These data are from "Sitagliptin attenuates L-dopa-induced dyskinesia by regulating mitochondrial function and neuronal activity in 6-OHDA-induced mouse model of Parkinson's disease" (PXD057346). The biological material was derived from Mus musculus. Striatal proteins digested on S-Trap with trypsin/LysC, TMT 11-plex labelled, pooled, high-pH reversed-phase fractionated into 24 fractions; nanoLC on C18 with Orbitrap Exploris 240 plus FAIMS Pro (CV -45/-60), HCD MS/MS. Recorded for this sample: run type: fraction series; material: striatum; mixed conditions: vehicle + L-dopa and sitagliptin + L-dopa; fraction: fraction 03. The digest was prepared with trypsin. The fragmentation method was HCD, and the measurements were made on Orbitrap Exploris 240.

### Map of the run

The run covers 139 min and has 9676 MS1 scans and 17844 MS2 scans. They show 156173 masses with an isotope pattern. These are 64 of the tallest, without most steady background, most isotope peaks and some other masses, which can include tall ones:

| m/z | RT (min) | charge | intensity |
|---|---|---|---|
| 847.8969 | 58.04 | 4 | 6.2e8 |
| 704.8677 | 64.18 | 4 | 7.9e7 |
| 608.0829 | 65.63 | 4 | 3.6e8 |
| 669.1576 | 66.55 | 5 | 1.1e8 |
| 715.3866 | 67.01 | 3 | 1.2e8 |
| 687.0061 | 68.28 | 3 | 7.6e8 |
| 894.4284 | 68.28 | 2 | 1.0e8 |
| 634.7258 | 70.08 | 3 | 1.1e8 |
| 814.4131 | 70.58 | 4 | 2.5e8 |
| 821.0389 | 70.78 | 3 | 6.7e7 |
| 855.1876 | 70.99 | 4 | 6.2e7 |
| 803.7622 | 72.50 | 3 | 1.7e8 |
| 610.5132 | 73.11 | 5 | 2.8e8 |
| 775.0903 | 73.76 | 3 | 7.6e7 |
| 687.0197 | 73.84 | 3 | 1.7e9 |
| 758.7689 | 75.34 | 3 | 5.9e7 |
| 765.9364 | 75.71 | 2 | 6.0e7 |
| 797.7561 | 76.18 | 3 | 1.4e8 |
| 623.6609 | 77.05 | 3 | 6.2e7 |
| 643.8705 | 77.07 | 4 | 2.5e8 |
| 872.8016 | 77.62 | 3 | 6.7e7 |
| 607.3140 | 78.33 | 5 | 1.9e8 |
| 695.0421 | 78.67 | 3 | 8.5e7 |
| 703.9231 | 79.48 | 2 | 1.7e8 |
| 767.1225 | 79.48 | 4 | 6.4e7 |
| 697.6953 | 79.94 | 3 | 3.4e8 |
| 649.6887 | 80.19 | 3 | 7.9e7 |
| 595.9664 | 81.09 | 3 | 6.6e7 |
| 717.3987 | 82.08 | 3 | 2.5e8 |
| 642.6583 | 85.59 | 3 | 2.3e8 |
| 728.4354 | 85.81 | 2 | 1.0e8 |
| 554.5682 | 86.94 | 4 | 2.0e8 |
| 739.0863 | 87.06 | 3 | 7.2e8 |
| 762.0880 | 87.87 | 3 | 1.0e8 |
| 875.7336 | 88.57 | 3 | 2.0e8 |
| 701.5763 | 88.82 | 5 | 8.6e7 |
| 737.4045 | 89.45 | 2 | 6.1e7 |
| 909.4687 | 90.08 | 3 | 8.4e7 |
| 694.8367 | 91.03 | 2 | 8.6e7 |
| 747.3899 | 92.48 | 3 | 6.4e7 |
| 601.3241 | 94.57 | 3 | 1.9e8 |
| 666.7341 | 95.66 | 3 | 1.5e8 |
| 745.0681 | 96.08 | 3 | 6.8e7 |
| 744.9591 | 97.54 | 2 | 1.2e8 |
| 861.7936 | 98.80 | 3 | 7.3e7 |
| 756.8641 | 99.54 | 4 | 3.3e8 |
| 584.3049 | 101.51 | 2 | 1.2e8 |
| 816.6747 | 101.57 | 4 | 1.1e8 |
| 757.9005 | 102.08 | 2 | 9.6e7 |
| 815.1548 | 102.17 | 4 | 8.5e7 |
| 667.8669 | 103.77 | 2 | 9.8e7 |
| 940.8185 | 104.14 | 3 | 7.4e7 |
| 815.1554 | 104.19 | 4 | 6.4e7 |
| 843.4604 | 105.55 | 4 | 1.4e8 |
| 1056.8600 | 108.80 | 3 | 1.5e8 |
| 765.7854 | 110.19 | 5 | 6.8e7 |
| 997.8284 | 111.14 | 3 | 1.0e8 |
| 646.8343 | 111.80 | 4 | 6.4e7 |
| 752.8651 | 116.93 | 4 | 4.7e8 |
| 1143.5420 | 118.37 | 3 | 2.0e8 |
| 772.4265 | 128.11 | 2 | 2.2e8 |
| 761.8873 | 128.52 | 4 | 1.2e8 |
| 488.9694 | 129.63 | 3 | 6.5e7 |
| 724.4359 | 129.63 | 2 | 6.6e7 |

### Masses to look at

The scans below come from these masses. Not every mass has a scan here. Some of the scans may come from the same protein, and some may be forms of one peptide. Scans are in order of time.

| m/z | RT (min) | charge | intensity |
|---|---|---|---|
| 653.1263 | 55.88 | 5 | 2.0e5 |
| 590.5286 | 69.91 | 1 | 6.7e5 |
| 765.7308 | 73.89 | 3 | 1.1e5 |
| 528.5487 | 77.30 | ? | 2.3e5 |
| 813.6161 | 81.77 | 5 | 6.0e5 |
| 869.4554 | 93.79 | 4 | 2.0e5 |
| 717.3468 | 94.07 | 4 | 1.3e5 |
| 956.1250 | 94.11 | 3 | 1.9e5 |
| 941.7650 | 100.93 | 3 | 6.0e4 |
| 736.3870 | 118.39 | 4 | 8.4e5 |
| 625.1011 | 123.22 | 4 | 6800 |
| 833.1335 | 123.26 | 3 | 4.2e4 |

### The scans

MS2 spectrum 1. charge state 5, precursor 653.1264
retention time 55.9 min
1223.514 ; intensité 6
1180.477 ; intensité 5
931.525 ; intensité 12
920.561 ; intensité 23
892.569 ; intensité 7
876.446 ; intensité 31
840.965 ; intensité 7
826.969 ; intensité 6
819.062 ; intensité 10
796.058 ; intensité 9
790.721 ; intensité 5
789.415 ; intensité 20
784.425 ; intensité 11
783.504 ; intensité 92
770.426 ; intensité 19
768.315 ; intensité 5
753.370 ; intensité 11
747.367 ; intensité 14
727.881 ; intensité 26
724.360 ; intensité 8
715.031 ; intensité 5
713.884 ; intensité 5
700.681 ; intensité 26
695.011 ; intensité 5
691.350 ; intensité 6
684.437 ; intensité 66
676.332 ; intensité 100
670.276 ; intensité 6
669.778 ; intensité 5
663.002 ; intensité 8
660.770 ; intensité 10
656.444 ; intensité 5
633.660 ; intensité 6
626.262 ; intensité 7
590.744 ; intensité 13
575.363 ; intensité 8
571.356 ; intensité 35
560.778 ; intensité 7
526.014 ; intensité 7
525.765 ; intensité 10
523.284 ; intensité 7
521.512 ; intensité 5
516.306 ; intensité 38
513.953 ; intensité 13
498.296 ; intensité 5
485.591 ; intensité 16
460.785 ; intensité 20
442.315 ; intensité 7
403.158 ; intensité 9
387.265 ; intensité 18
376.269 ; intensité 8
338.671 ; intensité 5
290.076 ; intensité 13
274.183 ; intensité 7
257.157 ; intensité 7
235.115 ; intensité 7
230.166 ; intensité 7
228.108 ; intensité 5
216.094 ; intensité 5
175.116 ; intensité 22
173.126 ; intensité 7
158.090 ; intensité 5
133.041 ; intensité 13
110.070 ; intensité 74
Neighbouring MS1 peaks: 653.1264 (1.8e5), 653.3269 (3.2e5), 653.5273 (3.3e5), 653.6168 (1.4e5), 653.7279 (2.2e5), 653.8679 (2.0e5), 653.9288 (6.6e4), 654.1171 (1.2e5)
Sequence: (tmt)-LVEIVHPSQEEDRHSNASQSLC(cam)EIVR 0.99
Source protein: Serine/threonine-protein phosphatase 6 regulatory subunit 3 (Ppp6r3, Q922D4)
Explained peaks: imm H at 110.070, imm C(cam) at 133.041, y1-NH3 at 158.090, y1 at 175.116, internal-SQ at 216.094, intact tag at 230.166, internal-HP at 235.115, y2-NH3 at 257.157, y2 at 274.183, internal-C(cam)E at 290.076, y5²⁺ at 338.671, y3 at 387.265, internal-LC(cam)E at 403.158, b2 at 442.315, b6²⁺ at 460.785, y4-H2O at 498.296, y4 at 516.306, b3 at 571.356, b14³⁺ at 633.660, a4 at 656.444, y5 at 676.332, b4 at 684.437, b16³⁺ at 700.681, b17³⁺ at 724.360, b18³⁺ at 753.370, b5 at 783.504, y6 at 789.415, b19³⁺ at 796.058, y7 at 876.446, a6 at 892.569, b6 at 920.561

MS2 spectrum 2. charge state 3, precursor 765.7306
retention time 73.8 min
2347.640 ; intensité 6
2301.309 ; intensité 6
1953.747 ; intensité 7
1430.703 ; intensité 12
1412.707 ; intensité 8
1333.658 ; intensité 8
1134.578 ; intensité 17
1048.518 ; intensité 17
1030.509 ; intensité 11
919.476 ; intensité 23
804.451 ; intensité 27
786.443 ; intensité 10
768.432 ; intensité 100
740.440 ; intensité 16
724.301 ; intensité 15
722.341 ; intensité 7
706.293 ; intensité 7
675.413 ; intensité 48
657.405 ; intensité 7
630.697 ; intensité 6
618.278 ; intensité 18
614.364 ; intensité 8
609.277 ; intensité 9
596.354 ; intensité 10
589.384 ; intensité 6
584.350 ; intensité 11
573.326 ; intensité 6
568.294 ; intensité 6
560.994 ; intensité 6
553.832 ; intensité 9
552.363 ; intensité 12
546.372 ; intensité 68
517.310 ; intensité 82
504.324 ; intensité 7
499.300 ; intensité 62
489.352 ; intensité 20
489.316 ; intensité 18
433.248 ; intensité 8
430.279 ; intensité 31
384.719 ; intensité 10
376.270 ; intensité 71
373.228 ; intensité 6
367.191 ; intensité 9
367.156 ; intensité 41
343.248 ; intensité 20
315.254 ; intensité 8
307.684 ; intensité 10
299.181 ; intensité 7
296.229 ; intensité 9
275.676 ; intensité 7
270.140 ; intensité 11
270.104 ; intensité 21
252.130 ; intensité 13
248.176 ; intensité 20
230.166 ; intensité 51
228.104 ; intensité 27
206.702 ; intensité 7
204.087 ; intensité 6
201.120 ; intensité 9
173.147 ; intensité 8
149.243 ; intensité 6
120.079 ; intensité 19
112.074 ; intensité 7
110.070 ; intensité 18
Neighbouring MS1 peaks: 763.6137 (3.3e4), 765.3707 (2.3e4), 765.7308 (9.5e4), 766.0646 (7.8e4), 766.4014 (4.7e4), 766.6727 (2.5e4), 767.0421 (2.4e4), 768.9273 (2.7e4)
Sequence: (tmt)-ISSPPGPPGDLEDEEGLK(tmt) 0.99
Source protein: GRB10-interacting GYF protein 1 (Gigyf1, Q99MR1)
Explained peaks: intact tag at 230.166, internal-PPG at 252.130, internal-PGD at 270.104, a1 at 315.254, b1 at 343.248, internal-PPGD at 367.156, y1 at 376.270, b2 at 430.279, a3 at 489.316, y2 at 489.352, b3-H2O at 499.300, b3 at 517.310, y3 at 546.372, b4-H2O at 596.354, internal-PPGDLE at 609.277, b4 at 614.364, y4-H2O at 657.405, y4 at 675.413, a6 at 740.440, b6 at 768.432, y5-H2O at 786.443, y5 at 804.451, y6 at 919.476, y7-H2O at 1030.509, y7 at 1048.518, b10 at 1134.578, y10 at 1333.658, y11 at 1430.703

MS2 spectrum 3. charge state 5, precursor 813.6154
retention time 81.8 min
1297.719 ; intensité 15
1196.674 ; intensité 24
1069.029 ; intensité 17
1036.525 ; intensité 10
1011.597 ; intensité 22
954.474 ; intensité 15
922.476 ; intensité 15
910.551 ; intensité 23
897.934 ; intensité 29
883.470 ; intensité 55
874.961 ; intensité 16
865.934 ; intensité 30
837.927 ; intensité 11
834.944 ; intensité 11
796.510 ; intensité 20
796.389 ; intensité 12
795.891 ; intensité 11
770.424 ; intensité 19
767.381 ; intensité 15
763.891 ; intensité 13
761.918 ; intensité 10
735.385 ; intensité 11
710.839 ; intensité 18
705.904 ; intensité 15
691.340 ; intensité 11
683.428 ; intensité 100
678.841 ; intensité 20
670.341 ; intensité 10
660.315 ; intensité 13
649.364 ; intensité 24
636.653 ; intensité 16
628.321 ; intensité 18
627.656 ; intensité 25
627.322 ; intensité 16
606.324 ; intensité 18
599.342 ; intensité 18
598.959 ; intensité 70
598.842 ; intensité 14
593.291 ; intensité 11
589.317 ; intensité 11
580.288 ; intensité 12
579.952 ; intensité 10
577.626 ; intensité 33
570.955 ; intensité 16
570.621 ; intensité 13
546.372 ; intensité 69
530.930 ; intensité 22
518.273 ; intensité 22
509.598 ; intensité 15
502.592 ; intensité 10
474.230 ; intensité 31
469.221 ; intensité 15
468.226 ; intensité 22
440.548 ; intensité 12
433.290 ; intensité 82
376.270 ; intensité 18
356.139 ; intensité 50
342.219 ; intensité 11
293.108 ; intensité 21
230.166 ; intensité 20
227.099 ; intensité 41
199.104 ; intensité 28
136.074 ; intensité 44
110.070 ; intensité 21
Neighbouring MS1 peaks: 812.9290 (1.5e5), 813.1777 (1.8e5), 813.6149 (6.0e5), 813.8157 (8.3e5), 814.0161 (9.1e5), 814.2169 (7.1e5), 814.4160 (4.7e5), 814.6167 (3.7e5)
Sequence: (tmt)-K(tmt)M(ox)GEDM(ox)HTIGFGIYEVPEELTGQTNIHLGK(tmt) 0.99
Source protein: Calpain-2 catalytic subunit (Capn2, O08529)
Explained peaks: imm H at 110.070, imm Y at 136.074, internal-PE-CO at 199.104, internal-PE at 227.099, intact tag at 230.166, internal-YE at 293.108, y4²⁺ at 342.219, internal-PEE at 356.139, y1 at 376.270, y2 at 433.290, b7³⁺ at 440.548, internal-PEEL at 469.221, b8³⁺ at 474.230, b5²⁺ at 518.273, b10³⁺ at 530.930, y3 at 546.372, b11³⁺ at 579.952, b11³⁺+i at 580.288, y14³⁺ at 589.317, y9²⁺ at 598.842, b12³⁺ at 598.959, y9²⁺+i at 599.342, b13³⁺ at 636.653, y10²⁺ at 649.364, b7²⁺ at 660.315, y4 at 683.428, y11²⁺ at 705.904, b8²⁺ at 710.839, y12-NH3²⁺ at 761.918, b9²⁺ at 767.381, y12²⁺ at 770.424, b10²⁺ at 795.891, b10²⁺+i at 796.389, y5 at 796.510, y13²⁺ at 834.944, y14-NH3²⁺ at 874.961, y14²⁺ at 883.470, b12²⁺ at 897.934, y6 at 910.551, b13²⁺ at 954.474, y7 at 1011.597, y9 at 1196.674, y10 at 1297.719

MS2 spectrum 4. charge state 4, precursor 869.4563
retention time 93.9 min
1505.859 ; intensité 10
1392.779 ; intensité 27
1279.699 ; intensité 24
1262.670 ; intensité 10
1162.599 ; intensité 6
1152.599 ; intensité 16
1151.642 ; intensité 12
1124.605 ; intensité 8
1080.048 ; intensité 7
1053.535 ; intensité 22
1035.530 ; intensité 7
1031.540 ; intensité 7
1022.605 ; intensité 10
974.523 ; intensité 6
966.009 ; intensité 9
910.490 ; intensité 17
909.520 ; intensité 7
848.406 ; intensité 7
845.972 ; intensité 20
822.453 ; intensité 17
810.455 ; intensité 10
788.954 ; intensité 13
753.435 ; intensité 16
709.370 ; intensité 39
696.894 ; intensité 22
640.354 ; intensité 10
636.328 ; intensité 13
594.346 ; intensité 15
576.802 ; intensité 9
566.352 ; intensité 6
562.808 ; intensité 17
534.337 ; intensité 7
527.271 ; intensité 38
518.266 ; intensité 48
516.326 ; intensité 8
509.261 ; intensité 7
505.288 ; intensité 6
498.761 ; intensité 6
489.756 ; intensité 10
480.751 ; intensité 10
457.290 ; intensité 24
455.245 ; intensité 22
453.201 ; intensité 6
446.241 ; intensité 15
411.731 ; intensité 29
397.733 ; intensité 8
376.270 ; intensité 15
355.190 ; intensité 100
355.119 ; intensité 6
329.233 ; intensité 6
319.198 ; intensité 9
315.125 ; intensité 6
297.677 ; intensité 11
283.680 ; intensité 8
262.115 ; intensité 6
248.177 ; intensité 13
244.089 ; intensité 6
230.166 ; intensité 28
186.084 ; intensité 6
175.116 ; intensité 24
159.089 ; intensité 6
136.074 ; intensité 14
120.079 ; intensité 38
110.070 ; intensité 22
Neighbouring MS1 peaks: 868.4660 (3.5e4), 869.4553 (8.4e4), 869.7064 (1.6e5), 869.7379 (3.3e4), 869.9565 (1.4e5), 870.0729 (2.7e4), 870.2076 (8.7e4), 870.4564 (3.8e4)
Sequence: (tmt)-VQHDLSSGVFNNQENAIIQEIVK(tmt)YDR 0.99
Source protein: Potassium/sodium hyperpolarization-activated cyclic nucleotide-gated channel 2 (Hcn2, O88703)
Explained peaks: imm H at 110.070, imm F at 120.079, imm Y at 136.074, y1 at 175.116, internal-NA at 186.084, intact tag at 230.166, internal-EN at 244.089, internal-FN at 262.115, b3²⁺ at 297.677, internal-ENA at 315.125, b1 at 329.233, b4²⁺ at 355.190, b5²⁺ at 411.731, b6-H2O²⁺ at 446.241, y3 at 453.201, b6²⁺ at 455.245, b2 at 457.290, b7-H2O²⁺ at 489.756, b7²⁺ at 498.761, b8-H2O²⁺ at 518.266, b8²⁺ at 527.271, a3 at 566.352, b9²⁺ at 576.802, b3 at 594.346, y8²⁺ at 640.354, y9²⁺ at 696.894, b4 at 709.370, y10²⁺ at 753.435, y11²⁺ at 788.954, y4 at 810.455, b5 at 822.453, y12²⁺ at 845.972, y5 at 909.520, y13²⁺ at 910.490, y14-NH3²⁺ at 966.009, y14²⁺ at 974.523, y6 at 1022.605, y15²⁺ at 1031.540, b8-H2O at 1035.530, b8 at 1053.535, y16-NH3²⁺ at 1080.048, a9 at 1124.605, y7 at 1151.642, b9 at 1152.599, y8-NH3 at 1262.670, y8 at 1279.699, y9 at 1392.779, y10 at 1505.859

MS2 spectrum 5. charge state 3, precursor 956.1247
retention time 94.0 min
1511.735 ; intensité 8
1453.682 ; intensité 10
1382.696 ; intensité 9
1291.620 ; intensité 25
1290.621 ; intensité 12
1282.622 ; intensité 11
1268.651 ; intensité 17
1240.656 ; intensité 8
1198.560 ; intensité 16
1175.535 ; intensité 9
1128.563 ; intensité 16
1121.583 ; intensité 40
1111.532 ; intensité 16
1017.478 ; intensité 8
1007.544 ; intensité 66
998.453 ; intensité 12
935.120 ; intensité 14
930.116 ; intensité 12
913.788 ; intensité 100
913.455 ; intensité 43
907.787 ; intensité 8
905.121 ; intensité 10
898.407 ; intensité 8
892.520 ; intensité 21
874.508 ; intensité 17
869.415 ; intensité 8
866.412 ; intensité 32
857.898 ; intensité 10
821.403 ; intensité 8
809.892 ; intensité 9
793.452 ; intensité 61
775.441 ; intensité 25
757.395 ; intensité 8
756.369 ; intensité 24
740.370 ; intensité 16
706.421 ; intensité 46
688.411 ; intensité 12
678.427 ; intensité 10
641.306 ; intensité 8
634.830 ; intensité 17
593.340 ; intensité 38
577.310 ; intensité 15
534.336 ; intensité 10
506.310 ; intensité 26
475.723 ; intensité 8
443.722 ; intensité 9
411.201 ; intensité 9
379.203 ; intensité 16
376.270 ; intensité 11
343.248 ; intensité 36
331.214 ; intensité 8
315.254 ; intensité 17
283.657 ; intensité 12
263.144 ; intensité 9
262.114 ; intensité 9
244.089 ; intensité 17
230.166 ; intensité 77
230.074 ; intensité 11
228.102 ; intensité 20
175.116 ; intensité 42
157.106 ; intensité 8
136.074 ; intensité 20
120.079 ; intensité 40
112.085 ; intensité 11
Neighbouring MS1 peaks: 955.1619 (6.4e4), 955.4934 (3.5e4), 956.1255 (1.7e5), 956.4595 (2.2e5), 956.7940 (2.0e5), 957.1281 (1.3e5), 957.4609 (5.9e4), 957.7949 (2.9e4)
Sequence: (tmt)-LYSLSVDNFNEVLEEYPM(ox)M(ox)RR 0.99
Source protein: Potassium/sodium hyperpolarization-activated cyclic nucleotide-gated channel 2 (Hcn2, O88703) (or a close relative)
Explained peaks: imm R-NH3 at 112.085, imm F at 120.079, imm Y at 136.074, y1-H2O at 157.106, y1 at 175.116, internal-DN at 230.074, intact tag at 230.166, internal-NE at 244.089, internal-NF at 262.114, a1 at 315.254, y2 at 331.214, b1 at 343.248, b2 at 506.310, b3 at 593.340, a4 at 678.427, b4-H2O at 688.411, b4 at 706.421, b5-H2O at 775.441, b5 at 793.452, b6-H2O at 874.508, b6 at 892.520, b7 at 1007.544, b8 at 1121.583, a9 at 1240.656, b9 at 1268.651, y10-CH4SO at 1291.620, b10 at 1382.696, b11 at 1511.735

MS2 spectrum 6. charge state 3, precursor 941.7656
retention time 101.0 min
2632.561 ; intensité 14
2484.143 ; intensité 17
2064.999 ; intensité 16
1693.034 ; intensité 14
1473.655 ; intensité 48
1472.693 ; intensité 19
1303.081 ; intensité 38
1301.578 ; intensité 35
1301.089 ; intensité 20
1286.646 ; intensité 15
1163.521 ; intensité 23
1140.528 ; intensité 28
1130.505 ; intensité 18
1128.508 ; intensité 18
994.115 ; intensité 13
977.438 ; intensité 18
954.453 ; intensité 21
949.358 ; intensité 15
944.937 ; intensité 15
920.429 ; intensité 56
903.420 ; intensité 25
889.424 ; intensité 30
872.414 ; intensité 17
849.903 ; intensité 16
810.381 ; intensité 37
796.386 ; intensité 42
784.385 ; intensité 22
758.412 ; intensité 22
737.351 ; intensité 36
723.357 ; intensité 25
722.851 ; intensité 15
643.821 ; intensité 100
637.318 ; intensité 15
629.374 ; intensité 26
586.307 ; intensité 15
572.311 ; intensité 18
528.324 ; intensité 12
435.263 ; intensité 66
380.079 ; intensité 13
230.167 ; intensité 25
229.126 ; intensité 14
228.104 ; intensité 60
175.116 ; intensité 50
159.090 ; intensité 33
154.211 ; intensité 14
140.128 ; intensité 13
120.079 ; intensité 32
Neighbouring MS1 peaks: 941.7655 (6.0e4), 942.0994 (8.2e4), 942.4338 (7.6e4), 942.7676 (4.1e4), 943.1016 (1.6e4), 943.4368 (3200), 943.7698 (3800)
Sequence: (tmt)-ANLTERQEDGEFWM(ox)SFSDFLR 0.99
Source protein: Calpain-2 catalytic subunit (Capn2, O08529)
Explained peaks: imm F at 120.079, imm W at 159.090, y1 at 175.116, intact tag at 230.167, y3 at 435.263, b3 at 528.324, b8²⁺ at 586.307, b4 at 629.374, y5 at 637.318, b9²⁺ at 643.821, b5 at 758.412, y6 at 784.385, b12²⁺ at 810.381, b13²⁺ at 903.420, p-CH4SO³⁺ at 920.429, y8-CH4SO at 954.453, b17-H2O²⁺ at 1128.508, y9-CH4SO at 1140.528, b11 at 1472.693, y12-CH4SO at 1473.655

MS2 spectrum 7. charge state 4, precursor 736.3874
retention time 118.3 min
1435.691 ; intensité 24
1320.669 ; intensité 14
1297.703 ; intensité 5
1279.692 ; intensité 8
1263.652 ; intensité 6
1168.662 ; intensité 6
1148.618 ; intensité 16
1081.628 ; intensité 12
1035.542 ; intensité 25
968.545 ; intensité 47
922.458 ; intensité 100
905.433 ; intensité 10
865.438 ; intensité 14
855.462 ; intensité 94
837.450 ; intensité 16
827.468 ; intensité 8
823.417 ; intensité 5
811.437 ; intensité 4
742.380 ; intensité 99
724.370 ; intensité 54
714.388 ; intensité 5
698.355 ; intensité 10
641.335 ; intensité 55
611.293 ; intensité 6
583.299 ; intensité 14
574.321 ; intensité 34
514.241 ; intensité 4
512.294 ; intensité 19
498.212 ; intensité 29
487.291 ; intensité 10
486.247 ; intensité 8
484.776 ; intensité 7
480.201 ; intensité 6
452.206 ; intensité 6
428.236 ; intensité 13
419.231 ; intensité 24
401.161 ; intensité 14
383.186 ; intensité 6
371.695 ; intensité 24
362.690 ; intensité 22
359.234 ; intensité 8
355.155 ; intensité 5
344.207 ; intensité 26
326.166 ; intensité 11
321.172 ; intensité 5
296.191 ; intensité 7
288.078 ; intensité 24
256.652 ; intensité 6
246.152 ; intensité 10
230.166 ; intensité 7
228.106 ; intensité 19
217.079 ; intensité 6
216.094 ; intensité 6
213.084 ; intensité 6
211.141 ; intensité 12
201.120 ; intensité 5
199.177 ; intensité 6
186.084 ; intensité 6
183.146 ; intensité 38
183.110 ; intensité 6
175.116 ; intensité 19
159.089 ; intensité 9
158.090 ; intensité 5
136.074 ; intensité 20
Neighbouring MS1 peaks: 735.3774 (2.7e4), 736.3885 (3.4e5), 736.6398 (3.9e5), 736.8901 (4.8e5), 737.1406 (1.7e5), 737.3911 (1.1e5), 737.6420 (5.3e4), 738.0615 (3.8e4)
Sequence: (tmt)-NPAETLLLSEPLN(deam)GDLLGQYSQLAR 0.90
Source protein: Deaminated glutathione amidase (Nit1, Q8VDK1)
Explained peaks: imm Y at 136.074, y1-NH3 at 158.090, y1 at 175.116, internal-LS-H2O at 183.110, internal-PL-CO at 183.146, internal-GQ at 186.084, internal-LS at 201.120, internal-PL at 211.141, internal-SQ at 216.094, internal-SE at 217.079, intact tag at 230.166, y2 at 246.152, internal-N(deam)GD at 288.078, internal-PLN(deam) at 326.166, b1 at 344.207, y3 at 359.234, internal-PLN(deam)G at 383.186, internal-LN(deam)GD at 401.161, y4 at 487.291, internal-PLN(deam)GD at 498.212, b3 at 512.294, y5 at 574.321, internal-PLN(deam)GDL at 611.293, b4 at 641.335, a5 at 714.388, b5-H2O at 724.370, b5 at 742.380, y15²⁺ at 823.417, a6 at 827.468, b6-H2O at 837.450, b6 at 855.462, y7 at 865.438, y8-NH3 at 905.433, y8 at 922.458, b7 at 968.545, y9 at 1035.542, b8 at 1081.628, y10 at 1148.618, b9 at 1168.662, y11 at 1263.652, b10-H2O at 1279.692, b10 at 1297.703, y12 at 1320.669, y13 at 1435.691

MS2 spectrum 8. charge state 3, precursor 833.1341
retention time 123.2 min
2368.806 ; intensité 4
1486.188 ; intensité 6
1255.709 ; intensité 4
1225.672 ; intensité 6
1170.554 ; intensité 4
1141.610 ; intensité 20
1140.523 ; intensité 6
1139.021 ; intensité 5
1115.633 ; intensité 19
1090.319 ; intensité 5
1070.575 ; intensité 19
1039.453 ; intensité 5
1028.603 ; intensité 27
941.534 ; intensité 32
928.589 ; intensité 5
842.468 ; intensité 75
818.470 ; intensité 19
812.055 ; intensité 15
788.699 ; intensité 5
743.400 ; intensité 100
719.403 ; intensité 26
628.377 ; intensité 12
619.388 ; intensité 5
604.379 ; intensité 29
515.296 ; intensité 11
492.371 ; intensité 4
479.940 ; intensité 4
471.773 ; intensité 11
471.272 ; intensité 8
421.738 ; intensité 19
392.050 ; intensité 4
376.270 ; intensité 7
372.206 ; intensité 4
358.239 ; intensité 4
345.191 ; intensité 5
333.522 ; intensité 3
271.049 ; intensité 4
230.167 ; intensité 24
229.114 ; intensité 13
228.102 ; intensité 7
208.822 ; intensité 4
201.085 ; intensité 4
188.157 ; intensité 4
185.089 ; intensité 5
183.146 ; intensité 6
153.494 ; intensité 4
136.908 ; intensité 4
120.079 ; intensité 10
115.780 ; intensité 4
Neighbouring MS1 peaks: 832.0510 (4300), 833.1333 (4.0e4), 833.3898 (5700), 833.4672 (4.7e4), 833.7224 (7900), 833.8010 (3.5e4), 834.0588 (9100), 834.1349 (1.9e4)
Sequence: (tmt)-DGLLDVVEALQSPLVDK(succ)K(tmt) 0.90
Source protein: Acyl-coenzyme A thioesterase 2, mitochondrial (Acot2, Q9QYR9)
Explained peaks: internal-SP at 185.089, internal-EA at 201.085, internal-LD at 229.114, intact tag at 230.167, b1 at 345.191, y1 at 376.270, b3 at 515.296, y2 at 604.379, b4 at 628.377, y3 at 719.403, b5 at 743.400, y4 at 818.470, b6 at 842.468, b7 at 941.534, y6 at 1028.603, b8 at 1070.575, y7 at 1115.633, b9 at 1141.610, y8-H2O at 1225.672

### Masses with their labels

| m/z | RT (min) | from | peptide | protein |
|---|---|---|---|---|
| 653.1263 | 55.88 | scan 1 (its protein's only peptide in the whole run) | (tmt)-LVEIVHPSQEEDRHSNASQSLC(cam)EIVR | Ppp6r3 (rests on one peptide) |
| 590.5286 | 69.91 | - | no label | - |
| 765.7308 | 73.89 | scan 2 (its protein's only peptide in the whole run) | (tmt)-ISSPPGPPGDLEDEEGLK(tmt) | Gigyf1 (rests on one peptide) |
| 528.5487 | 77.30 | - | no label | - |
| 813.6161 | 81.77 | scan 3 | (tmt)-K(tmt)M(ox)GEDM(ox)HTIGFGIYEVPEELTGQTNIHLGK(tmt) | Capn2 |
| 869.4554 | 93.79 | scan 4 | (tmt)-VQHDLSSGVFNNQENAIIQEIVK(tmt)YDR | Hcn2 |
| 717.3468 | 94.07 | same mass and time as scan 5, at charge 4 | (tmt)-LYSLSVDNFNEVLEEYPM(ox)M(ox)RR | Hcn2 (or a close relative) |
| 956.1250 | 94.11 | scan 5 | (tmt)-LYSLSVDNFNEVLEEYPM(ox)M(ox)RR | Hcn2 (or a close relative) |
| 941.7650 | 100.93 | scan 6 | (tmt)-ANLTERQEDGEFWM(ox)SFSDFLR | Capn2 |
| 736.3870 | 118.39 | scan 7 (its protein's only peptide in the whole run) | (tmt)-NPAETLLLSEPLN(deam)GDLLGQYSQLAR | Nit1 (rests on one peptide) |
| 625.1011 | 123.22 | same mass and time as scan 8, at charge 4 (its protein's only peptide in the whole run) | (tmt)-DGLLDVVEALQSPLVDK(succ)K(tmt) | Acot2 (rests on one peptide) |
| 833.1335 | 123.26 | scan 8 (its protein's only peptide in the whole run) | (tmt)-DGLLDVVEALQSPLVDK(succ)K(tmt) | Acot2 (rests on one peptide) |

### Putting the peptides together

- Scans 3 and 6: 2 peptides of Calpain-2 catalytic subunit (Capn2, O08529). These scans cover residues 313-333 and 421-450 of its 700 residues.
- Scans 4 and 5: 2 peptides of Potassium/sodium hyperpolarization-activated cyclic nucleotide-gated channel 2 (Hcn2, O88703). These scans cover residues 603-623 and 647-672 of its 863 residues. 1 of the peptides could also come from a close relative.